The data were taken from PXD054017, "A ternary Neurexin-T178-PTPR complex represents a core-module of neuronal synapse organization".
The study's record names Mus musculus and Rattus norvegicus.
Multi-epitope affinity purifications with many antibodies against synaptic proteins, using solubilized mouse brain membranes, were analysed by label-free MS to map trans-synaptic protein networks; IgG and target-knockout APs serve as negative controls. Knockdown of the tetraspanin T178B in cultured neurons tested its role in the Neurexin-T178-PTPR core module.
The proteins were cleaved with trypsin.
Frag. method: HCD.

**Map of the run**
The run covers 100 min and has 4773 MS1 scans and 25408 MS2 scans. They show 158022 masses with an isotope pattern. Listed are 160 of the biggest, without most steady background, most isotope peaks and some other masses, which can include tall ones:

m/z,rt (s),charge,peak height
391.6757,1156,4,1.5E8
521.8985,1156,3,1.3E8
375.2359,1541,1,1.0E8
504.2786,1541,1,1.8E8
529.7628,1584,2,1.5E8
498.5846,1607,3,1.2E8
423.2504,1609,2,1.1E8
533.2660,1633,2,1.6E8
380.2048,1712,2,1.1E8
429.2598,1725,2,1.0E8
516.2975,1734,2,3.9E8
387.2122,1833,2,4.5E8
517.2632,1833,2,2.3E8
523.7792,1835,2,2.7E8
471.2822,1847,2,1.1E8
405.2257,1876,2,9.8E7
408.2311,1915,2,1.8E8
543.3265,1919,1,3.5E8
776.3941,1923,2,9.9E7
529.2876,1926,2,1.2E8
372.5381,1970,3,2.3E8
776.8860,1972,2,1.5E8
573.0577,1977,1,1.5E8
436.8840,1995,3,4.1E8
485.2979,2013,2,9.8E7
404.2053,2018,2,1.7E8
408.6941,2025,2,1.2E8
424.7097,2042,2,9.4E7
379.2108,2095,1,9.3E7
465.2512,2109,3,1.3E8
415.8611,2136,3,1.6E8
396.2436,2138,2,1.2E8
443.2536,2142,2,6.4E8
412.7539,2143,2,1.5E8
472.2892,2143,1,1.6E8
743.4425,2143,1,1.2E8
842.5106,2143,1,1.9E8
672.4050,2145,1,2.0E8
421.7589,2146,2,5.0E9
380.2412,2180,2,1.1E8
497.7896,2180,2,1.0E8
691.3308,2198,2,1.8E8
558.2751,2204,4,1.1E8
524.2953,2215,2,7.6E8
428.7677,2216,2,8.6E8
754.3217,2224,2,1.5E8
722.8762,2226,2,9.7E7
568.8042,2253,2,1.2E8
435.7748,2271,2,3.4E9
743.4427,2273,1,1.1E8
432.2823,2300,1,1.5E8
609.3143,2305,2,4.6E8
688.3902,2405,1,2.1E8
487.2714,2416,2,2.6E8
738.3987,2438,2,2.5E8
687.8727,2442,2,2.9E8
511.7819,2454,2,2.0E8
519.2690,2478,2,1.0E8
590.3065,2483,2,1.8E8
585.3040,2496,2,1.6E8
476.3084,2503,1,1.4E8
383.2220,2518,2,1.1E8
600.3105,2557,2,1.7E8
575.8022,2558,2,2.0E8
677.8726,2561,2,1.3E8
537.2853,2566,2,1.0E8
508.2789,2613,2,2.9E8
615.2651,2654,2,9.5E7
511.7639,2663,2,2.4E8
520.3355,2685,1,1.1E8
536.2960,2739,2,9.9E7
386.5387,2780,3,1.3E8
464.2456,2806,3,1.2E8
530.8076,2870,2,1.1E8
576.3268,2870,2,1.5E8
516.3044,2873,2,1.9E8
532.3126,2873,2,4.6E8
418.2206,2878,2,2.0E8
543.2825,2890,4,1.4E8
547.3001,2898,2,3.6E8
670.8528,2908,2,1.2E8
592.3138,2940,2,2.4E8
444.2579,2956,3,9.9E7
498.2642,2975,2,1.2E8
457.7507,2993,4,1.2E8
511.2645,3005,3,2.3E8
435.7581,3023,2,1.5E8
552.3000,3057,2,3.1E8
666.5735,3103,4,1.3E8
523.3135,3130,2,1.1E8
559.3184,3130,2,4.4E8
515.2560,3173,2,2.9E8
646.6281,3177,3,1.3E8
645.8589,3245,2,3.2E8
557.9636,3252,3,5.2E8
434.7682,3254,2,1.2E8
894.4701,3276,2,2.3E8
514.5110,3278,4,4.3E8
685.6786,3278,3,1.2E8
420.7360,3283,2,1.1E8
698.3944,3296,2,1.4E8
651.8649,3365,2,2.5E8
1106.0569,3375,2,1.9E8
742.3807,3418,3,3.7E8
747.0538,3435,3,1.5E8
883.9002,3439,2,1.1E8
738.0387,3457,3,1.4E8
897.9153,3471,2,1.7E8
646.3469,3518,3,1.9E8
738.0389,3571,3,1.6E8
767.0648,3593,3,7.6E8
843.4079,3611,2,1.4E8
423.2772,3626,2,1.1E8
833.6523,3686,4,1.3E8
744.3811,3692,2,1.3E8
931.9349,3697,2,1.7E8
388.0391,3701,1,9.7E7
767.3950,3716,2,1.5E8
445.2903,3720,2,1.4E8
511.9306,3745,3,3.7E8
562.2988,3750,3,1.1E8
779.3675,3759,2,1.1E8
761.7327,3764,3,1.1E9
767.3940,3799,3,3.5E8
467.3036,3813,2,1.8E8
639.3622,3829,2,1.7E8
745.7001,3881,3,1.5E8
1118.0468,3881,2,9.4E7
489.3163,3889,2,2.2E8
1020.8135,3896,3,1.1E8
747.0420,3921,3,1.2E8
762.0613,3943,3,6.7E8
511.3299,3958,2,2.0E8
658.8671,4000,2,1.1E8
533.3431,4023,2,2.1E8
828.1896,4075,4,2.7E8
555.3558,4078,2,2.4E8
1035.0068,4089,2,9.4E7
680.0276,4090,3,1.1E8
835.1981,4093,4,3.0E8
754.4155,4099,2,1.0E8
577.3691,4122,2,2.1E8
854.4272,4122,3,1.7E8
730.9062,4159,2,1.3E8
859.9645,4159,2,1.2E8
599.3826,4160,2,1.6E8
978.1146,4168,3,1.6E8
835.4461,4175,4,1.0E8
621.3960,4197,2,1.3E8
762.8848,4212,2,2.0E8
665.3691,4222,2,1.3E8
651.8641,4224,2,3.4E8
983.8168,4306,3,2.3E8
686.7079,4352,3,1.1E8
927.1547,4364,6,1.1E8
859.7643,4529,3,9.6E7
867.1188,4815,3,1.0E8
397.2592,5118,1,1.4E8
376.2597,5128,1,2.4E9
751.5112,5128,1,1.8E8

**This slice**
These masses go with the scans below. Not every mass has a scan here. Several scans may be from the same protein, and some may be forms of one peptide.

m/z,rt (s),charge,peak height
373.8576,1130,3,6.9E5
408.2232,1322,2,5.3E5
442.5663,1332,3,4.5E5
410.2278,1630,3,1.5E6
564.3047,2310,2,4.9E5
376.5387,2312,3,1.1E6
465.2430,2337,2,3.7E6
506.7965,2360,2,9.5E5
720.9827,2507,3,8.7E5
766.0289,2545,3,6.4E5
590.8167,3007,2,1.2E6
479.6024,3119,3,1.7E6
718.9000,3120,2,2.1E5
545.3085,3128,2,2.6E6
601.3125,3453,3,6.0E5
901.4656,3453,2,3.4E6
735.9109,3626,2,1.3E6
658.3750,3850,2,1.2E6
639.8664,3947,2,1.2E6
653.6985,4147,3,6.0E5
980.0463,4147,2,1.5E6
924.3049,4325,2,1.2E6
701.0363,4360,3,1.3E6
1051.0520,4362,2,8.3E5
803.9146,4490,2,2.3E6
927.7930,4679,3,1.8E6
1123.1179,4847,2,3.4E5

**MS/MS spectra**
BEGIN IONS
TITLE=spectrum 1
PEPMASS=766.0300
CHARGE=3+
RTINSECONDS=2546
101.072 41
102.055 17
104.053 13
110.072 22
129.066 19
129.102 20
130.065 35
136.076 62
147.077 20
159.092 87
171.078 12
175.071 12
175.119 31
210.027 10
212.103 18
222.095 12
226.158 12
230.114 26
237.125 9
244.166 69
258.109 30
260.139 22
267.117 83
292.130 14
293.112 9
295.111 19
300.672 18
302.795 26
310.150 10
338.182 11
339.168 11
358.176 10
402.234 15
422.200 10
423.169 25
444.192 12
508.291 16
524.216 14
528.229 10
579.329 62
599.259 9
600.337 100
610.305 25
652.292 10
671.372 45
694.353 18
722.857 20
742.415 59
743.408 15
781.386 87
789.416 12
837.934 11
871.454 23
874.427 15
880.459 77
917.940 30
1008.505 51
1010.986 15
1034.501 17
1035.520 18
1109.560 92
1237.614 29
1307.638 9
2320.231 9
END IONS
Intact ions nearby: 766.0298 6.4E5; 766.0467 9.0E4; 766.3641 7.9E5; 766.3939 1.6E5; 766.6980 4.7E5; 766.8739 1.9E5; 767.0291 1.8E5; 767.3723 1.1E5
Ion assignments: 102.055 immonium E, 104.053 immonium M, 110.072 immonium H, 129.102 y1-18, 136.076 immonium Y, 147.077 a2, 159.092 immonium W, 175.071 b2, 226.158 y2-18, 244.166 y2, 258.109 b3-18, 293.112 int. YE, 300.672 y6^2, 310.150 int. TAH, 402.234 y4, 444.192 b4-18, 600.337 y6, 610.305 y12-17^2, 671.372 y7, 722.857 y14^2, 742.415 y8, 871.454 y9, 874.427 y17^2, 917.940 y18^2, 1010.986 y19^2, 1034.501 y10, 1307.638 y13
Best candidate: SSTWSMTAHATTYEAAPTSAPK
Confidence: 99%
Alternatives: n/a
Protein: Netrin receptor DCC (Dcc, Q63155, Rattus norvegicus)

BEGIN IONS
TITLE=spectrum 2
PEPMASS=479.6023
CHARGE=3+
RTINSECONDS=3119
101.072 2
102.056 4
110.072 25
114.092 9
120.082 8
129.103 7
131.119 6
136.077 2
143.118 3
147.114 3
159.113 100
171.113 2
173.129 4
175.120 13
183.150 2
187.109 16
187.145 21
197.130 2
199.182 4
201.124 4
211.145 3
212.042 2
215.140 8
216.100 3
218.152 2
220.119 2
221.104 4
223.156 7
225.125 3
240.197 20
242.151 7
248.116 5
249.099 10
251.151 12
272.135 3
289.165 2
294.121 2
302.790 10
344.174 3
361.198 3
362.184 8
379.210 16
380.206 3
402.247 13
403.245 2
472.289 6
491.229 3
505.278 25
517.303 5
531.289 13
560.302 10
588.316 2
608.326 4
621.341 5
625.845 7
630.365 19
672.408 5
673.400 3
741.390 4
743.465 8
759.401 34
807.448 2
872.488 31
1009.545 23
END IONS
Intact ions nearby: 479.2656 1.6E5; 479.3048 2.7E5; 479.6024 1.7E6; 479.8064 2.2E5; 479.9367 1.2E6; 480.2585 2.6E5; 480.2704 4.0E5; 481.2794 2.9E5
Ion assignments: 101.072 immonium Q, 102.056 immonium E, 110.072 immonium H, 159.113 a2, 175.120 y1, 187.109 b2, 223.156 int. HL-28, 242.151 int. IQ, 251.151 int. HL, 272.135 y2-17, 289.165 y2, 379.210 int. IQH, 380.206 y6^2, 402.247 y3, 505.278 y8^2, 531.289 y4, 560.302 y9-18^2, 625.845 y10^2, 630.365 y5, 741.390 y6-18, 759.401 y6, 807.448 b7, 872.488 y7, 1009.545 y8
Best candidate: SVIQHLEVELNR
Confidence: 99%
Alternatives: n/a
Protein: Kinesin heavy chain isoform 5C (Kif5c, P56536, Rattus norvegicus)

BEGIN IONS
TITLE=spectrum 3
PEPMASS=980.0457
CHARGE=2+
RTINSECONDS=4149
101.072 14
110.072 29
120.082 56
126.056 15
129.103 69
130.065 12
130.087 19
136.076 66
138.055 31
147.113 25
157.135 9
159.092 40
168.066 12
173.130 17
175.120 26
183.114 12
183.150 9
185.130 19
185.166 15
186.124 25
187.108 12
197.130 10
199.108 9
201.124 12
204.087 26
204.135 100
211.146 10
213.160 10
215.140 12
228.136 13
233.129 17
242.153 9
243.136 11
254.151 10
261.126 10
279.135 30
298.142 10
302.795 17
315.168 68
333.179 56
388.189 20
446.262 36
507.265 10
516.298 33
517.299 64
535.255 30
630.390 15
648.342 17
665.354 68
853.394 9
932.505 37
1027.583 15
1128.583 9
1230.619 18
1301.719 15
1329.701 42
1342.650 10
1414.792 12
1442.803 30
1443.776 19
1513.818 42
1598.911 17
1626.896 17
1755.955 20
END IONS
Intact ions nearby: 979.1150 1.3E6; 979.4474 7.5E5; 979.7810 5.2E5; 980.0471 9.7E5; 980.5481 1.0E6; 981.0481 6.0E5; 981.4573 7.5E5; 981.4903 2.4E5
Ion assignments: 101.072 immonium Q, 120.082 immonium F, 129.103 y1-18, 130.087 y1-17, 136.076 immonium Y, 147.113 y1, 157.135 int. IA-28, 185.130 int. IA, 185.166 int. VI-28, 186.124 y2-18, 187.108 y2-17, 197.130 a2, 204.135 y2, 213.160 int. VI, 215.140 int. IE-28, 242.153 int. LQ, 243.136 int. IE, 315.168 y3-18, 333.179 y3, 388.189 b3, 446.262 y4, 507.265 a4, 517.299 y5, 535.255 b4, 630.390 y6, 648.342 b5, 665.354 b11^2, 932.505 b7, 1027.583 y10, 1230.619 b10, 1329.701 b11, 1414.792 a12, 1442.803 b12, 1513.818 b13, 1598.911 a14, 1626.896 b14, 1755.955 b15
Best candidate: (-17.03)-QLYFLQRPSNVIAIEGK
Confidence: 99%
Alternatives: n/a
Protein: Netrin receptor DCC (Dcc, Q63155, Rattus norvegicus)

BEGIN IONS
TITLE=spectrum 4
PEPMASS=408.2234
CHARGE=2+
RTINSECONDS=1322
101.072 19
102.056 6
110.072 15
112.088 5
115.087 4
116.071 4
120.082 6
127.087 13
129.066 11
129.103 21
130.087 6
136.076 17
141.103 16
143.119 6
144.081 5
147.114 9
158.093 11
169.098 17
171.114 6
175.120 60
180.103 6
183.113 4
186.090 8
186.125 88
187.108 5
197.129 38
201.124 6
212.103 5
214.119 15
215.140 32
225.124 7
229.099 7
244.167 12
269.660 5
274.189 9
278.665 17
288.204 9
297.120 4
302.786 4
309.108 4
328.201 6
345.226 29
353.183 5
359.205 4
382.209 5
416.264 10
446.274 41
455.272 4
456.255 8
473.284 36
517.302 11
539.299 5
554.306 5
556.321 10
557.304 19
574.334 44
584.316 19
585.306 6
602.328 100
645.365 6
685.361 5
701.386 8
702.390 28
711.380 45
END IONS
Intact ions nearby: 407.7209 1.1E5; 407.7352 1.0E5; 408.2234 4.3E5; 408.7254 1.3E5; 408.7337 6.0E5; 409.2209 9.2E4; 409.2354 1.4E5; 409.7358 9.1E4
Ion assignments: 101.072 immonium Q, 102.056 immonium E, 112.088 immonium R-17, 158.093 y1-17, 175.120 y1, 186.125 a2, 214.119 b2, 288.204 y2, 328.201 y3-17, 345.226 y3, 455.272 y4-18, 456.255 y4-17, 473.284 y4, 584.316 y5-18, 585.306 y5-17, 602.328 y5
Best candidate: NVEQGLR
Confidence: 99%
Alternatives: n/a
Protein: Regulating synaptic membrane exocytosis protein 2 (Rims2, Q9JIS1, Rattus norvegicus)

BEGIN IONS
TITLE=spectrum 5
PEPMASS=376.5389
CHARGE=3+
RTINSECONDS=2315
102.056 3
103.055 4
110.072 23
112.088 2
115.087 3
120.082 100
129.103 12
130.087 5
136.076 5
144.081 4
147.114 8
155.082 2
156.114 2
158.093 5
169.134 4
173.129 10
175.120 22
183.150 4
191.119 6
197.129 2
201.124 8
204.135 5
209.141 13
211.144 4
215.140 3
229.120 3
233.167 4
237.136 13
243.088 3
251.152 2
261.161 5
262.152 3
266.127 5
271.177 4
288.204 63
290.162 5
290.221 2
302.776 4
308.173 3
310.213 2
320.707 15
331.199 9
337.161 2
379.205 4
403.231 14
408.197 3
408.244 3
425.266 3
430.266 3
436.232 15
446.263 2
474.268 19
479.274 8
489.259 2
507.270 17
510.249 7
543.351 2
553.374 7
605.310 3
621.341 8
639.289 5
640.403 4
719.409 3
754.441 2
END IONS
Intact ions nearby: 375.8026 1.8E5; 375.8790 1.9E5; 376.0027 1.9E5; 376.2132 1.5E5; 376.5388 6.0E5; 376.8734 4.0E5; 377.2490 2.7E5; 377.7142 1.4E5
Ion assignments: 110.072 immonium H, 112.088 immonium R-17, 120.082 immonium F, 158.093 y1-17, 175.120 y1, 201.124 int. DL-28, 209.141 a2, 229.120 int. DL, 237.136 b2, 271.177 y2-17, 288.204 y2, 290.162 b3-18, 308.173 b3, 403.231 y3, 436.232 b5, 474.268 y4, 479.274 a6, 489.259 b6-18, 507.270 b6, 621.341 y5
Best candidate: HVAAGAFADLR
Confidence: 99%
Alternatives: n/a
Protein: Leucine-rich repeat and fibronectin type-III domain-containing protein 3 (Lrfn3, Q8BLY3, Mus musculus)

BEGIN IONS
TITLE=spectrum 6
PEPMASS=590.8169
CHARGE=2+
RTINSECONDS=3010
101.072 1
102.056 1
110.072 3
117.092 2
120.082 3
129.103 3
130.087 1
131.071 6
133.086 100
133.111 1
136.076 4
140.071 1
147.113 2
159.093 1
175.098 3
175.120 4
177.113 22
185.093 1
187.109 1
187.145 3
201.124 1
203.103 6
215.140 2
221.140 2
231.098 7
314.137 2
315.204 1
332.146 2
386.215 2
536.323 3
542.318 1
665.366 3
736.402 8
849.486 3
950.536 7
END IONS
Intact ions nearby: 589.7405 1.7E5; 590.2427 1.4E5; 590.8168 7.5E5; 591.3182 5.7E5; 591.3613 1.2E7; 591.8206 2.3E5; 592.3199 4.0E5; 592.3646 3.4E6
Ion assignments: 102.056 immonium E, 136.076 immonium Y, 175.120 y1, 203.103 a2, 231.098 b2, 314.137 b3-18, 332.146 b3, 536.323 y4, 665.366 y5, 736.402 y6, 849.486 y7, 950.536 y8
Best candidate: TETLAEYVVR
Confidence: 99%
Alternatives: n/a
Protein: Receptor-type tyrosine-protein phosphatase U (Ptpru, B1AUH1, Mus musculus)

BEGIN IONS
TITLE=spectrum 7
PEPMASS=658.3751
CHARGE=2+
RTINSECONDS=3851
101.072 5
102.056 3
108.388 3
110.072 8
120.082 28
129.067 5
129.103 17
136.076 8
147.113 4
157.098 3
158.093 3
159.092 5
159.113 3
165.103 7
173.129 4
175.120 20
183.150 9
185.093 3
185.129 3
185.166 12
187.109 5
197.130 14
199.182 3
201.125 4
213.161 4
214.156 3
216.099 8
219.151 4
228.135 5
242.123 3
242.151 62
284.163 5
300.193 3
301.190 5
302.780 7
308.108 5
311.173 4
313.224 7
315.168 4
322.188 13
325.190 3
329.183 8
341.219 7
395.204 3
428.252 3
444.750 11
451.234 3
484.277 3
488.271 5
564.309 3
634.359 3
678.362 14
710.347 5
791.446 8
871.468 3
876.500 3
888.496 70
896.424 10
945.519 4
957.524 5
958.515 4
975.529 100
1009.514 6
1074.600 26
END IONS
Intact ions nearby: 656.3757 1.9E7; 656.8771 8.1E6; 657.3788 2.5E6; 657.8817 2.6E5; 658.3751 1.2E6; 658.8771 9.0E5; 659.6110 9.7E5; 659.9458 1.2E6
Ion assignments: 101.072 a2, 102.056 immonium E, 120.082 immonium F, 129.067 b2, 157.098 int. SP-28, 158.093 y1-17, 159.113 int. VS-28, 175.120 y1, 185.093 int. SP, 185.129 int. AL, 185.166 int. LV-28, 187.109 int. VS, 213.161 int. LV, 214.156 a3, 228.135 int. IN, 242.151 b3, 284.163 int. VSP, 300.193 int. LVS, 313.224 a4, 322.188 y2, 325.190 int. PIN, 341.219 b4, 428.252 b5, 444.750 y7^2, 451.234 y3, 488.271 y8^2, 564.309 y4, 678.362 y5, 791.446 y6, 871.468 y7-17, 888.496 y7, 957.524 y8-18, 958.515 y8-17, 975.529 y8, 1074.600 y9
Best candidate: GALVSPINLEFR
Confidence: 99%
Alternatives: n/a
Protein: Cadherin EGF LAG seven-pass G-type receptor 3 (Celsr3, O88278, Rattus norvegicus)

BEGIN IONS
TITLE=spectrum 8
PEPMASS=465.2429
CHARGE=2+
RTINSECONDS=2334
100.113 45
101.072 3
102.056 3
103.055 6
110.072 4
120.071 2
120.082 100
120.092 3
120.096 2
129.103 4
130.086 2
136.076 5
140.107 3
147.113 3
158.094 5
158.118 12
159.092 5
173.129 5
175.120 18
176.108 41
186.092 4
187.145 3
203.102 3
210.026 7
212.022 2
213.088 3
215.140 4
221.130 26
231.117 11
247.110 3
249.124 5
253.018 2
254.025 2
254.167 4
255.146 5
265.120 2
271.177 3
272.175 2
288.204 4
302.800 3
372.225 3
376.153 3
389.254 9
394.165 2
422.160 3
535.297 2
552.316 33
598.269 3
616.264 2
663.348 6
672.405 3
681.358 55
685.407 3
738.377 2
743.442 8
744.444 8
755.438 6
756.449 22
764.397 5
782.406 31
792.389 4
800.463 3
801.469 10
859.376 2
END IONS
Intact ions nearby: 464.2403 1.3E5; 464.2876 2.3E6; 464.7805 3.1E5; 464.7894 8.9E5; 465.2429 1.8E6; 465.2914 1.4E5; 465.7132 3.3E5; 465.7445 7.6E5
Ion assignments: 102.056 immonium E, 120.082 immonium F, 136.076 immonium Y, 158.094 y1-17, 175.120 y1, 187.145 int. TL-28, 215.140 int. TL, 221.130 a2, 231.117 b2-18, 247.110 int. YT-18, 249.124 b2, 265.120 int. YT, 271.177 y2-17, 288.204 y2, 372.225 y3-17, 376.153 int. TEY-18, 389.254 y3, 394.165 int. TEY, 552.316 y4, 663.348 y5-18, 681.358 y5, 764.397 y6-18, 782.406 y6
Best candidate: FTEYTLR
Confidence: 99%
Alternatives: n/a
Protein: Netrin receptor DCC (Dcc, Q63155, Rattus norvegicus)

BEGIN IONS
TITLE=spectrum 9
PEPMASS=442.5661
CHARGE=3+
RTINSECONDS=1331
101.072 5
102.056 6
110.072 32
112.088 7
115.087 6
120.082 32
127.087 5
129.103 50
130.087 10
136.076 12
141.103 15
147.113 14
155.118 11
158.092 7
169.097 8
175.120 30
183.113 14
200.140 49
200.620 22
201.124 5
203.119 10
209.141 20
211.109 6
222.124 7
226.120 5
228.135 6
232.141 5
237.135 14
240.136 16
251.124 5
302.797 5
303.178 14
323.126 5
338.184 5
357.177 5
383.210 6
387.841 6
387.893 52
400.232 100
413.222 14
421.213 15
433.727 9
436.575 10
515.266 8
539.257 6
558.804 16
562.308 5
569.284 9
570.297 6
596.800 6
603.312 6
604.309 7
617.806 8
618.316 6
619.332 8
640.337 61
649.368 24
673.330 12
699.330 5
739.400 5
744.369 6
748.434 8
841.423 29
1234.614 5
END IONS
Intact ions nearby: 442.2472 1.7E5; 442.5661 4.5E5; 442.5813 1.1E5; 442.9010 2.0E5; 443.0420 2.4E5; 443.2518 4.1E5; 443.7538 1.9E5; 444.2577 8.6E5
Ion assignments: 102.056 immonium E, 112.088 immonium R-17, 158.092 y1-17, 175.120 y1, 200.140 a2, 200.620 y4^2, 211.109 b2-17, 226.120 int. PAG, 228.135 b2, 232.141 y2, 303.178 y3, 357.177 b3, 383.210 y4-17, 400.232 y4, 421.213 y9^2, 515.266 y5, 539.257 b11-17^2, 673.330 y7, 744.369 y8, 841.423 y9
Best candidate: NIEKPAGTDPAGR
Confidence: 99%
Alternatives: n/a
Protein: Netrin receptor DCC (Dcc, Q63155, Rattus norvegicus)

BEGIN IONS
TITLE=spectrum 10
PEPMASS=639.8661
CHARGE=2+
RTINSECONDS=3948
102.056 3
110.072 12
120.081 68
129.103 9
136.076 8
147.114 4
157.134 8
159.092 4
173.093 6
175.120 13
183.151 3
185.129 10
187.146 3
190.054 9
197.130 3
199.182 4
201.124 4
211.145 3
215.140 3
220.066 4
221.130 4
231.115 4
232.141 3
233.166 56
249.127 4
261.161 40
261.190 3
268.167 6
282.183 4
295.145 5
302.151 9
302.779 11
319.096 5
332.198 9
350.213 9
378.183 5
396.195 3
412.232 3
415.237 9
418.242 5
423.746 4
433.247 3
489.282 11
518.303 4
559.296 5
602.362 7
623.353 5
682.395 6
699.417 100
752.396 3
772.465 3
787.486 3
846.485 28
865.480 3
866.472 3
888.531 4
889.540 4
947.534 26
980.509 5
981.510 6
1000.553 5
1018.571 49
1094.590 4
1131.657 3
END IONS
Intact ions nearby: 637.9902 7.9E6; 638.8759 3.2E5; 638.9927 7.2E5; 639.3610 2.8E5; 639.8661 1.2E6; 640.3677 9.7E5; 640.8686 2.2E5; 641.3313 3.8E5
Ion assignments: 120.081 immonium F, 157.134 int. LA-28, 173.093 int. AT, 175.120 y1, 183.151 int. PL-28, 185.129 int. LA, 211.145 int. PL, 221.130 int. TF-28, 231.115 int. TF-18, 232.141 y2, 233.166 a2, 249.127 int. TF, 261.161 b2, 282.183 int. PLA, 332.198 b3, 350.213 y7^2, 415.237 b4-18, 418.242 y4, 423.746 y8^2, 433.247 b4, 489.282 y5, 602.362 y6, 682.395 y7-17, 699.417 y7, 846.485 y8, 947.534 y9, 1000.553 y10-18, 1018.571 y10, 1131.657 y11
Best candidate: FLATFPLASVGR
Confidence: 99%
Alternatives: n/a
Protein: Receptor-type tyrosine-protein phosphatase U (Ptpru, B1AUH1, Mus musculus)

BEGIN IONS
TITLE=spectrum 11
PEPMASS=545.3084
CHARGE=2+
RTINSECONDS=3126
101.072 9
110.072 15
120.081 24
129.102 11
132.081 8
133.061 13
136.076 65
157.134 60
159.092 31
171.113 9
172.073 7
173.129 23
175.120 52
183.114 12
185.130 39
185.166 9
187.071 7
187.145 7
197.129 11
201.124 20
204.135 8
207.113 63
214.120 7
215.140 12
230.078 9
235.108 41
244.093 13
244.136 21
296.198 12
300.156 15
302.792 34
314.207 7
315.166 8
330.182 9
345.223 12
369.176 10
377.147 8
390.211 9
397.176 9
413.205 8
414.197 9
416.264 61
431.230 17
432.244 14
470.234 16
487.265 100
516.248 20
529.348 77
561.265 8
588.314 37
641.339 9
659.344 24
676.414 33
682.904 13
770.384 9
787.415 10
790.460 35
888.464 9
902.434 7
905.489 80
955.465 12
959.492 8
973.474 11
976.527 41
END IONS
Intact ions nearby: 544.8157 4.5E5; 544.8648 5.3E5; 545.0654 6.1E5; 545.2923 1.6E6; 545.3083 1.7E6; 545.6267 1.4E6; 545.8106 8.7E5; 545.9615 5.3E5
Ion assignments: 120.081 immonium F, 157.134 a2, 171.113 int. AV, 175.120 y1, 185.130 b2, 187.071 int. AD, 230.078 int. DN, 300.156 b3, 345.223 y3, 377.147 int. DNF, 397.176 b4-17, 414.197 b4, 416.264 y4, 529.348 y5, 561.265 b5, 676.414 y6, 790.460 y7, 888.464 y8-17, 905.489 y8, 959.492 y9-17, 976.527 y9
Best candidate: LADNFIAAVR
Confidence: 99%
Alternatives: n/a
Protein: Leucine-rich repeat and fibronectin type-III domain-containing protein 3 (Lrfn3, Q8BLY3, Mus musculus)
Likely interfering peptide: AYLTVLADQATPTNR (3+), giving 235.108 b2, 390.211 y3, 487.265 y4, 588.314 y5, 902.434 y8, 973.474 y9

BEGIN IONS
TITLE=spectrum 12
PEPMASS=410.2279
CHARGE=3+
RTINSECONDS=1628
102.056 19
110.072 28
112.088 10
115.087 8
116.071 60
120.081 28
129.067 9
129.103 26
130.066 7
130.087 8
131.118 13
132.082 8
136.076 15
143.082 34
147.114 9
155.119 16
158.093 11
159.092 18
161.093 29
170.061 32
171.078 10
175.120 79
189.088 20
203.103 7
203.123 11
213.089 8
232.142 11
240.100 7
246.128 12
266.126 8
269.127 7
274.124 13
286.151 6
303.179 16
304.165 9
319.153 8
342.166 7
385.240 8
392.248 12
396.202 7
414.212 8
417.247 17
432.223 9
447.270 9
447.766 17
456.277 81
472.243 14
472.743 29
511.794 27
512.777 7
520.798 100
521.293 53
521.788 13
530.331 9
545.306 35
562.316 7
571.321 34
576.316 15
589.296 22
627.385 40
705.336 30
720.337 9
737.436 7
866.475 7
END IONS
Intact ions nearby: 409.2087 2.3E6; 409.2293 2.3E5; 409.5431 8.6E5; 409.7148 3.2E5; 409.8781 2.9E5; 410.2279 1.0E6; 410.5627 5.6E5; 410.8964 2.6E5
Ion assignments: 102.056 immonium E, 112.088 immonium R-17, 158.093 y1-17, 161.093 a2, 171.078 b2-18, 175.120 y1, 189.088 b2, 286.151 y2-18, 304.165 y2, 392.248 y6^2, 396.202 int. EQR-18, 414.212 int. EQR, 417.247 y3, 447.270 y7-18^2, 447.766 y7-17^2, 456.277 y7^2, 511.794 y8-18^2, 520.798 y8^2, 530.331 y4, 562.316 y9-18^2, 571.321 y9^2, 627.385 y5
Best candidate: STEQRPLLER
Confidence: 99%
Alternatives: n/a
Protein: Regulating synaptic membrane exocytosis protein 2 (Rims2, Q9JIS1, Rattus norvegicus)

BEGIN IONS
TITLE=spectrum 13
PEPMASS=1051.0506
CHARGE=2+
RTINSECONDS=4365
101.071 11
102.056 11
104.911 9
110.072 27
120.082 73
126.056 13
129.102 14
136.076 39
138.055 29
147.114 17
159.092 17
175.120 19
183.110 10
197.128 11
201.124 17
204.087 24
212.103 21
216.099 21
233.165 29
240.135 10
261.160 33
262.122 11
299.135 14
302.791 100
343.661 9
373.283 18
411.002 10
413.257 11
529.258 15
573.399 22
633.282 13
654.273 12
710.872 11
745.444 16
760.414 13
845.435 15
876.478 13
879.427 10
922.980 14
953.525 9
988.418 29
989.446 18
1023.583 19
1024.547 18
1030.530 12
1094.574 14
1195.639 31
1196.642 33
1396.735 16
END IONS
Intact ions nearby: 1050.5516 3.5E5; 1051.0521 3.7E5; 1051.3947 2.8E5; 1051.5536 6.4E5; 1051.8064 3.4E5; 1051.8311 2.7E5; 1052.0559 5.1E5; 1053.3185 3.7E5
Ion assignments: 101.071 immonium Q, 102.056 immonium E, 120.082 immonium F, 129.102 y1-18, 147.114 y1, 233.165 a2, 261.160 b2, 373.283 y3, 573.399 y5, 745.444 y7, 876.478 y8, 1094.574 y10, 1195.639 y11, 1196.642 y11+i
Best candidate: FLSQTESITAFMGDTVLLK
Confidence: 90%
Alternatives: n/a
Protein: Netrin receptor DCC (Dcc, Q63155, Rattus norvegicus)

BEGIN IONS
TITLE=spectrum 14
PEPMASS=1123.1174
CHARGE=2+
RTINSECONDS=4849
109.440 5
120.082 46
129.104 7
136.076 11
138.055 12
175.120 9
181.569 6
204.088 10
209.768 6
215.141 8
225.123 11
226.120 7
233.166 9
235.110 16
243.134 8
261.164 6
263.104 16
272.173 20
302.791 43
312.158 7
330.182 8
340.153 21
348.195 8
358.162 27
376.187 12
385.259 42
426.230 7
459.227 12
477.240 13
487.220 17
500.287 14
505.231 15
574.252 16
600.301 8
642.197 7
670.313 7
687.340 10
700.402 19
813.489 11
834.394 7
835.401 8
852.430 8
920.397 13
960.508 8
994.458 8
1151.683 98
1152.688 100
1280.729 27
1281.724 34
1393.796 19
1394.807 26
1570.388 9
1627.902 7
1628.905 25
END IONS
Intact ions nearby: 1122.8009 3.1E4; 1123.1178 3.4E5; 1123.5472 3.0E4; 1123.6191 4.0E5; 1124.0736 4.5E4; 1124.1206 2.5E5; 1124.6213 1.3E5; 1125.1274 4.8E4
Ion assignments: 120.082 immonium F, 175.120 y1, 215.141 a2, 225.123 b2-18, 226.120 int. PQ, 233.166 int. FL-28, 235.110 int. SF, 243.134 b2, 261.164 int. FL, 263.104 int. DF, 272.173 y2, 330.182 int. FLS-18, 340.153 b3-18, 348.195 int. FLS, 358.162 b3, 376.187 int. LDF, 385.259 y3, 477.240 a4, 487.220 b4-18, 500.287 y4, 505.231 b4, 600.301 b5-18, 687.340 b6-18, 700.402 y6, 813.489 y7, 834.394 b7-18, 835.401 b7-18+i, 852.430 b7, 1151.683 y10, 1152.688 y10+i, 1280.729 y11, 1281.724 y11+i, 1393.796 y12, 1394.807 y12+i, 1627.902 y14
Best candidate: ELDFLSFLEPQIISIDLPR
Confidence: 99%
Alternatives: n/a
Protein: Reelin (Reln, P58751, Rattus norvegicus)

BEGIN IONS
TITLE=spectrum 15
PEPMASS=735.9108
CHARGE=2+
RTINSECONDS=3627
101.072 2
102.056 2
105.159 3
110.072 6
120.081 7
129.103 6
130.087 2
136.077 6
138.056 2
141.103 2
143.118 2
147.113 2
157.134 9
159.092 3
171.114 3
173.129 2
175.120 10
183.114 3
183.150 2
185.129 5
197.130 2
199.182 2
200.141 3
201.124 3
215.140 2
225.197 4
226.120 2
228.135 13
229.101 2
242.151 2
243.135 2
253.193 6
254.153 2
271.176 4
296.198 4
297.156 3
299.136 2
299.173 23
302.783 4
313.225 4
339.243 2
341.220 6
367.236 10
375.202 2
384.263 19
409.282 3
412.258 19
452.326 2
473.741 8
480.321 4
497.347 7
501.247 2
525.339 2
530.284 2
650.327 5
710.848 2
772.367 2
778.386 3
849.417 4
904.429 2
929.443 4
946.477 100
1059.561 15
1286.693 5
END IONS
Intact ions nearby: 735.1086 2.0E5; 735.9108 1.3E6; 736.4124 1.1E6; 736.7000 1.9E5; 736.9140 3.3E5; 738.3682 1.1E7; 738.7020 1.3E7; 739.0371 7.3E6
Ion assignments: 101.072 immonium Q, 102.056 immonium E, 120.081 immonium F, 143.118 int. LG-28, 157.134 a2, 171.114 int. LG, 175.120 y1, 185.129 b2, 228.135 int. LGG, 242.151 b3, 271.176 a4, 297.156 int. PAQ, 299.173 b4, 341.220 int. LGGL, 375.202 y3, 384.263 a5, 412.258 b5, 473.741 y8^2, 497.347 a6, 525.339 b6, 530.284 y9^2, 650.327 y5, 778.386 y6, 849.417 y7, 929.443 y8-17, 946.477 y8, 1059.561 y9, 1286.693 y12
Best candidate: ALGGLLPAQFQAER
Confidence: 99%
Alternatives: n/a
Protein: Cadherin EGF LAG seven-pass G-type receptor 3 (Celsr3, O88278, Rattus norvegicus)

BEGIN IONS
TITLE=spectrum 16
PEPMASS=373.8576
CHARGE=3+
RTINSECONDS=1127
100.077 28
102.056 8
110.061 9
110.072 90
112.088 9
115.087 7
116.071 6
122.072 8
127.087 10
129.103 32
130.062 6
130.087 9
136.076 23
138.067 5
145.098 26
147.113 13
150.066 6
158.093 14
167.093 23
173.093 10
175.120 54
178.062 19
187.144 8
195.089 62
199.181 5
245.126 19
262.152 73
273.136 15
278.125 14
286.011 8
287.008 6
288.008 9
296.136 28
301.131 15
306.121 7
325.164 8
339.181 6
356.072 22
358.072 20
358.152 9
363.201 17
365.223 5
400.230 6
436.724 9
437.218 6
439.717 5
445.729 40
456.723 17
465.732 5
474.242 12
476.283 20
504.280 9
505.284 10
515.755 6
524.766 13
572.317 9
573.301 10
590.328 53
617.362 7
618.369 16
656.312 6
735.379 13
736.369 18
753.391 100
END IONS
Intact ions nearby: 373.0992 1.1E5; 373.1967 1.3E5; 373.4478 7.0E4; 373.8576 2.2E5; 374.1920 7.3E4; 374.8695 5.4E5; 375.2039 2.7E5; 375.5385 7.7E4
Ion assignments: 110.072 immonium H, 112.088 immonium R-17, 136.076 immonium Y, 145.098 a2, 158.093 y1-17, 167.093 int. GH-28, 173.093 b2, 175.120 y1, 195.089 int. GH, 245.126 y2-17, 262.152 y2, 273.136 int. HY-28, 278.125 int. TGH-18, 296.136 int. TGH, 301.131 int. HY, 358.152 int. GHY, 436.724 y7-18^2, 437.218 y7-17^2, 445.729 y7^2, 465.732 y8-17^2, 474.242 y8^2, 476.283 y4, 515.755 y9-18^2, 524.766 y9^2, 572.317 y5-18, 573.301 y5-17, 590.328 y5, 735.379 y6-18, 736.369 y6-17, 753.391 y6
Best candidate: ATGHYNTISR
Confidence: 99%
Alternatives: n/a
Protein: Regulating synaptic membrane exocytosis protein 2 (Rims2, Q9JIS1, Rattus norvegicus)

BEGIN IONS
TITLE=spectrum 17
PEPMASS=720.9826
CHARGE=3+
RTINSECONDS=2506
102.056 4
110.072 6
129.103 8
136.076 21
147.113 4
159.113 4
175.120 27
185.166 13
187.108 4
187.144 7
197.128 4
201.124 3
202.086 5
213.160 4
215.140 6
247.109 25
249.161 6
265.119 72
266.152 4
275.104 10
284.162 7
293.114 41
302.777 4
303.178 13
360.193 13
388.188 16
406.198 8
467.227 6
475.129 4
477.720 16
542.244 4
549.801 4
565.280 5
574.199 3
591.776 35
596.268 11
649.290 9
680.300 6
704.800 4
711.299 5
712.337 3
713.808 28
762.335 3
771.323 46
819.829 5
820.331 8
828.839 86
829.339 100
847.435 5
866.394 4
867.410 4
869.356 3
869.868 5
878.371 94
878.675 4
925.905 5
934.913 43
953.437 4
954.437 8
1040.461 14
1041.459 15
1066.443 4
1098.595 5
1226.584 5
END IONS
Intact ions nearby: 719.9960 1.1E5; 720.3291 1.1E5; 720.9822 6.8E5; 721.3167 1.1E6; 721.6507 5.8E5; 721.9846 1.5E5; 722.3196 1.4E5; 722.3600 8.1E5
Ion assignments: 102.056 a1, 136.076 immonium Y, 175.120 y1, 185.166 int. IV-28, 213.160 int. IV, 265.119 a2, 275.104 b2-18, 293.114 b2, 388.188 b3-18, 406.198 b3, 467.227 y3, 475.129 int. DDED, 477.720 y7^2, 542.244 y8^2, 591.776 y9^2, 596.268 y4, 649.290 y10^2, 704.800 y11-18^2, 711.299 y5, 713.808 y11^2, 771.323 y12^2, 819.829 y13-18^2, 820.331 y13-17^2, 828.839 y13^2, 829.339 y13^2+i, 867.410 y6, 869.356 y14-18^2, 869.868 y14-17^2, 878.371 y14^2, 925.905 y15-18^2, 934.913 y15^2, 954.437 y7, 1066.443 y8-17
Best candidate: EYIVDDEDVESRDEYER
Confidence: 99%
Alternatives: n/a
Protein: Regulating synaptic membrane exocytosis protein 2 (Rims2, Q9JIS1, Rattus norvegicus)

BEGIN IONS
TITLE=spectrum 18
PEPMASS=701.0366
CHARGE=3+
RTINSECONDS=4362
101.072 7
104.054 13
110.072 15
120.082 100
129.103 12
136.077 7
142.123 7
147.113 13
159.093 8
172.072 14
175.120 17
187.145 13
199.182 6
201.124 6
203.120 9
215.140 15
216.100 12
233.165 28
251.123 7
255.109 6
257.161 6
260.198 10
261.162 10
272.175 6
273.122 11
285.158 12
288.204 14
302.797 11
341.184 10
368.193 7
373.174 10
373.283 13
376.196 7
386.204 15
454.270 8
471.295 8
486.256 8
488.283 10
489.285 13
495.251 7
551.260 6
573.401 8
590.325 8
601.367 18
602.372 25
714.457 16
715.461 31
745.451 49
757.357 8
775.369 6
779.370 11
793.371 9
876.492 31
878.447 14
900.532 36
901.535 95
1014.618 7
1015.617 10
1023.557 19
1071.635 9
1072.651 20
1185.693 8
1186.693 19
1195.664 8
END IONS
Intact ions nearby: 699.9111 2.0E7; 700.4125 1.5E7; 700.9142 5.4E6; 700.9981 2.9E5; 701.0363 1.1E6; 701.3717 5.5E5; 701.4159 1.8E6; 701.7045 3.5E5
The same neutral mass as scan 13, at another charge and at about the same time. Recurring here: that scan's b2, y1, y3, y5, y7 and y8.
Ion assignments: 101.072 immonium Q, 104.054 immonium M, 120.082 immonium F, 129.103 y1-18, 147.113 y1, 187.145 y3^2, 233.165 a2, 260.198 y2, 261.162 b2, 373.174 int. GDTV, 373.283 y3, 573.401 y5, 745.451 y7, 775.369 b7-18, 793.371 b7, 876.492 y8, 1023.557 y9
Best candidate: FLSQTESITAFMGDTVLLK
Confidence: 99%
Alternatives: n/a
Protein: Netrin receptor DCC (Dcc, Q63155, Rattus norvegicus)
Likely interfering peptide: LTNGIWILAELR (2+), giving 175.120 y1, 215.140 b2, 288.204 y2, 386.204 b4, 488.283 y4, 601.367 y5, 714.457 y6, 900.532 y7

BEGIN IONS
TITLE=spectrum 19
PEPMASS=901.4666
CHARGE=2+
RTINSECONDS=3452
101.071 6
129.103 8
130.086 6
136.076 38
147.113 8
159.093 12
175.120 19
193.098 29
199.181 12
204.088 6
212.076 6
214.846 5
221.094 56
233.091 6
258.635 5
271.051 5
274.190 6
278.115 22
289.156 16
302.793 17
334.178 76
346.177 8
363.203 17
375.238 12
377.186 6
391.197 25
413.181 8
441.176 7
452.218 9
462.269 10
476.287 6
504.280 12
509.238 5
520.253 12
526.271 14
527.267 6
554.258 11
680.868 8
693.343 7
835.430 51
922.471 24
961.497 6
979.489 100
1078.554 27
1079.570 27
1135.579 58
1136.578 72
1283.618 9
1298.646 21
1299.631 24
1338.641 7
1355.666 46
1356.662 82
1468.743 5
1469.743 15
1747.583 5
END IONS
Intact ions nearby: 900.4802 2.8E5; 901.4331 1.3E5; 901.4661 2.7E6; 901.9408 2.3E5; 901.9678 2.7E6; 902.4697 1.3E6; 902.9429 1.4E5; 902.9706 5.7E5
Ion assignments: 136.076 immonium Y, 175.120 y1, 193.098 a2, 221.094 b2, 274.190 y2, 278.115 int. GYG, 334.178 b3, 375.238 y3, 377.186 int. GYGV, 391.197 int. IGYG, 476.287 a5, 504.280 b5, 835.430 y7, 922.471 y8, 979.489 y9, 1078.554 y10, 1135.579 y11, 1136.578 y11+i, 1298.646 b13, 1338.641 y13-17, 1355.666 y13, 1468.743 y14
Best candidate: GYIIGYGVGSPYAETVR
Confidence: 99%
Alternatives: n/a
Protein: Netrin receptor DCC (Dcc, Q63155, Rattus norvegicus)

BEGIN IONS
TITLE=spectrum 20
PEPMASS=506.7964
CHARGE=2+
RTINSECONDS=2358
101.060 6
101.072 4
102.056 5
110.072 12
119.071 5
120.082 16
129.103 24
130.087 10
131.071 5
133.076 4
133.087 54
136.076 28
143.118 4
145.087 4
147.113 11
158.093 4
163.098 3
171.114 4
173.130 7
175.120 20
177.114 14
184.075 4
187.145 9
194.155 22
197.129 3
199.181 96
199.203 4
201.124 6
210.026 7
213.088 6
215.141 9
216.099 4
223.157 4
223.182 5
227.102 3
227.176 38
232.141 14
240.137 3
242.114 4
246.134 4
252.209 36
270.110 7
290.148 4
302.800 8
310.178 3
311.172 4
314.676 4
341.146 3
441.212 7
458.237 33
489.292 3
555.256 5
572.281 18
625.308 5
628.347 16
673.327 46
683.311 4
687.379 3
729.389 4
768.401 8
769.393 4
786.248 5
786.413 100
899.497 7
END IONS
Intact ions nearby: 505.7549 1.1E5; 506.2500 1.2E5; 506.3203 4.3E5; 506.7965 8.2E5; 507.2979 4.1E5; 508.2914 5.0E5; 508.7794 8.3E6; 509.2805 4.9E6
Ion assignments: 102.056 immonium E, 158.093 y1-17, 175.120 y1, 187.145 int. LT-28, 197.129 int. LT-18, 199.181 a2, 215.141 int. LT, 216.099 int. TN, 227.102 int. PE, 227.176 b2, 232.141 y2, 341.146 int. NPE, 441.212 y4-17, 458.237 y4, 555.256 y5-17, 572.281 y5, 673.327 y6, 768.401 y7-18, 769.393 y7-17, 786.413 y7, 899.497 y8
Best candidate: LILTNPEGR
Confidence: 99%
Alternatives: n/a
Protein: Receptor-type tyrosine-protein phosphatase U (Ptpru, B1AUH1, Mus musculus)

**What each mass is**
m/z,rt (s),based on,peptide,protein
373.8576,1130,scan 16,ATGHYNTISR,Rims2
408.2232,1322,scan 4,NVEQGLR,Rims2
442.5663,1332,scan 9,NIEKPAGTDPAGR,Dcc
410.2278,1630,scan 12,STEQRPLLER,Rims2
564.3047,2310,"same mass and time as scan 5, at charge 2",HVAAGAFADLR,Lrfn3
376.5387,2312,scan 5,HVAAGAFADLR,Lrfn3
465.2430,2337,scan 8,FTEYTLR,Dcc
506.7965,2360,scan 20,LILTNPEGR,Ptpru
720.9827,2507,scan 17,EYIVDDEDVESRDEYER,Rims2
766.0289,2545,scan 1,SSTWSMTAHATTYEAAPTSAPK,Dcc
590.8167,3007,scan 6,TETLAEYVVR,Ptpru
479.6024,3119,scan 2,SVIQHLEVELNR,Kif5c
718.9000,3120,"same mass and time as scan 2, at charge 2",SVIQHLEVELNR,Kif5c
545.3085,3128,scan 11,LADNFIAAVR,Lrfn3
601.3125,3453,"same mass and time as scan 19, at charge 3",GYIIGYGVGSPYAETVR,Dcc
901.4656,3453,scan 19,GYIIGYGVGSPYAETVR,Dcc
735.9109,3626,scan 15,ALGGLLPAQFQAER,Celsr3
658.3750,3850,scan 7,GALVSPINLEFR,Celsr3
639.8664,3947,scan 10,FLATFPLASVGR,Ptpru
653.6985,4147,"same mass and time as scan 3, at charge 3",(-17.03)-QLYFLQRPSNVIAIEGK,Dcc
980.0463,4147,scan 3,(-17.03)-QLYFLQRPSNVIAIEGK,Dcc
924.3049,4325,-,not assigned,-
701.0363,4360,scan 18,FLSQTESITAFMGDTVLLK,Dcc
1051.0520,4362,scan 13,FLSQTESITAFMGDTVLLK,Dcc
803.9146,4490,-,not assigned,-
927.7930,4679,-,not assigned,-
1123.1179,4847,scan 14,ELDFLSFLEPQIISIDLPR,Reln

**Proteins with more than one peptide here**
- Scans 1, 3, 8, 9, 13, 18 and 19: 6 peptides of Netrin receptor DCC (Dcc, Q63155, Rattus norvegicus). These scans cover residues 142-160, 239-255, 591-597, 757-773, 928-949 and 1164-1176 of its 1445 residues.
- Scans 4, 12, 16 and 17: 4 peptides of Regulating synaptic membrane exocytosis protein 2 (Rims2, Q9JIS1, Rattus norvegicus). These scans cover residues 306-322, 977-983, 987-996 and 1050-1059 of its 1555 residues.
- Scans 5 and 11: 2 peptides of Leucine-rich repeat and fibronectin type-III domain-containing protein 3 (Lrfn3, Q8BLY3, Mus musculus). These scans cover residues 66-75 and 97-107 of its 626 residues.
- Scans 6, 10 and 20: 3 peptides of Receptor-type tyrosine-protein phosphatase U (Ptpru, B1AUH1, Mus musculus). These scans cover residues 245-256, 463-471 and 1019-1028 of its 1446 residues.
- Scans 7 and 15: 2 peptides of Cadherin EGF LAG seven-pass G-type receptor 3 (Celsr3, O88278, Rattus norvegicus). These scans cover residues 2413-2426 and 2455-2466 of its 3313 residues.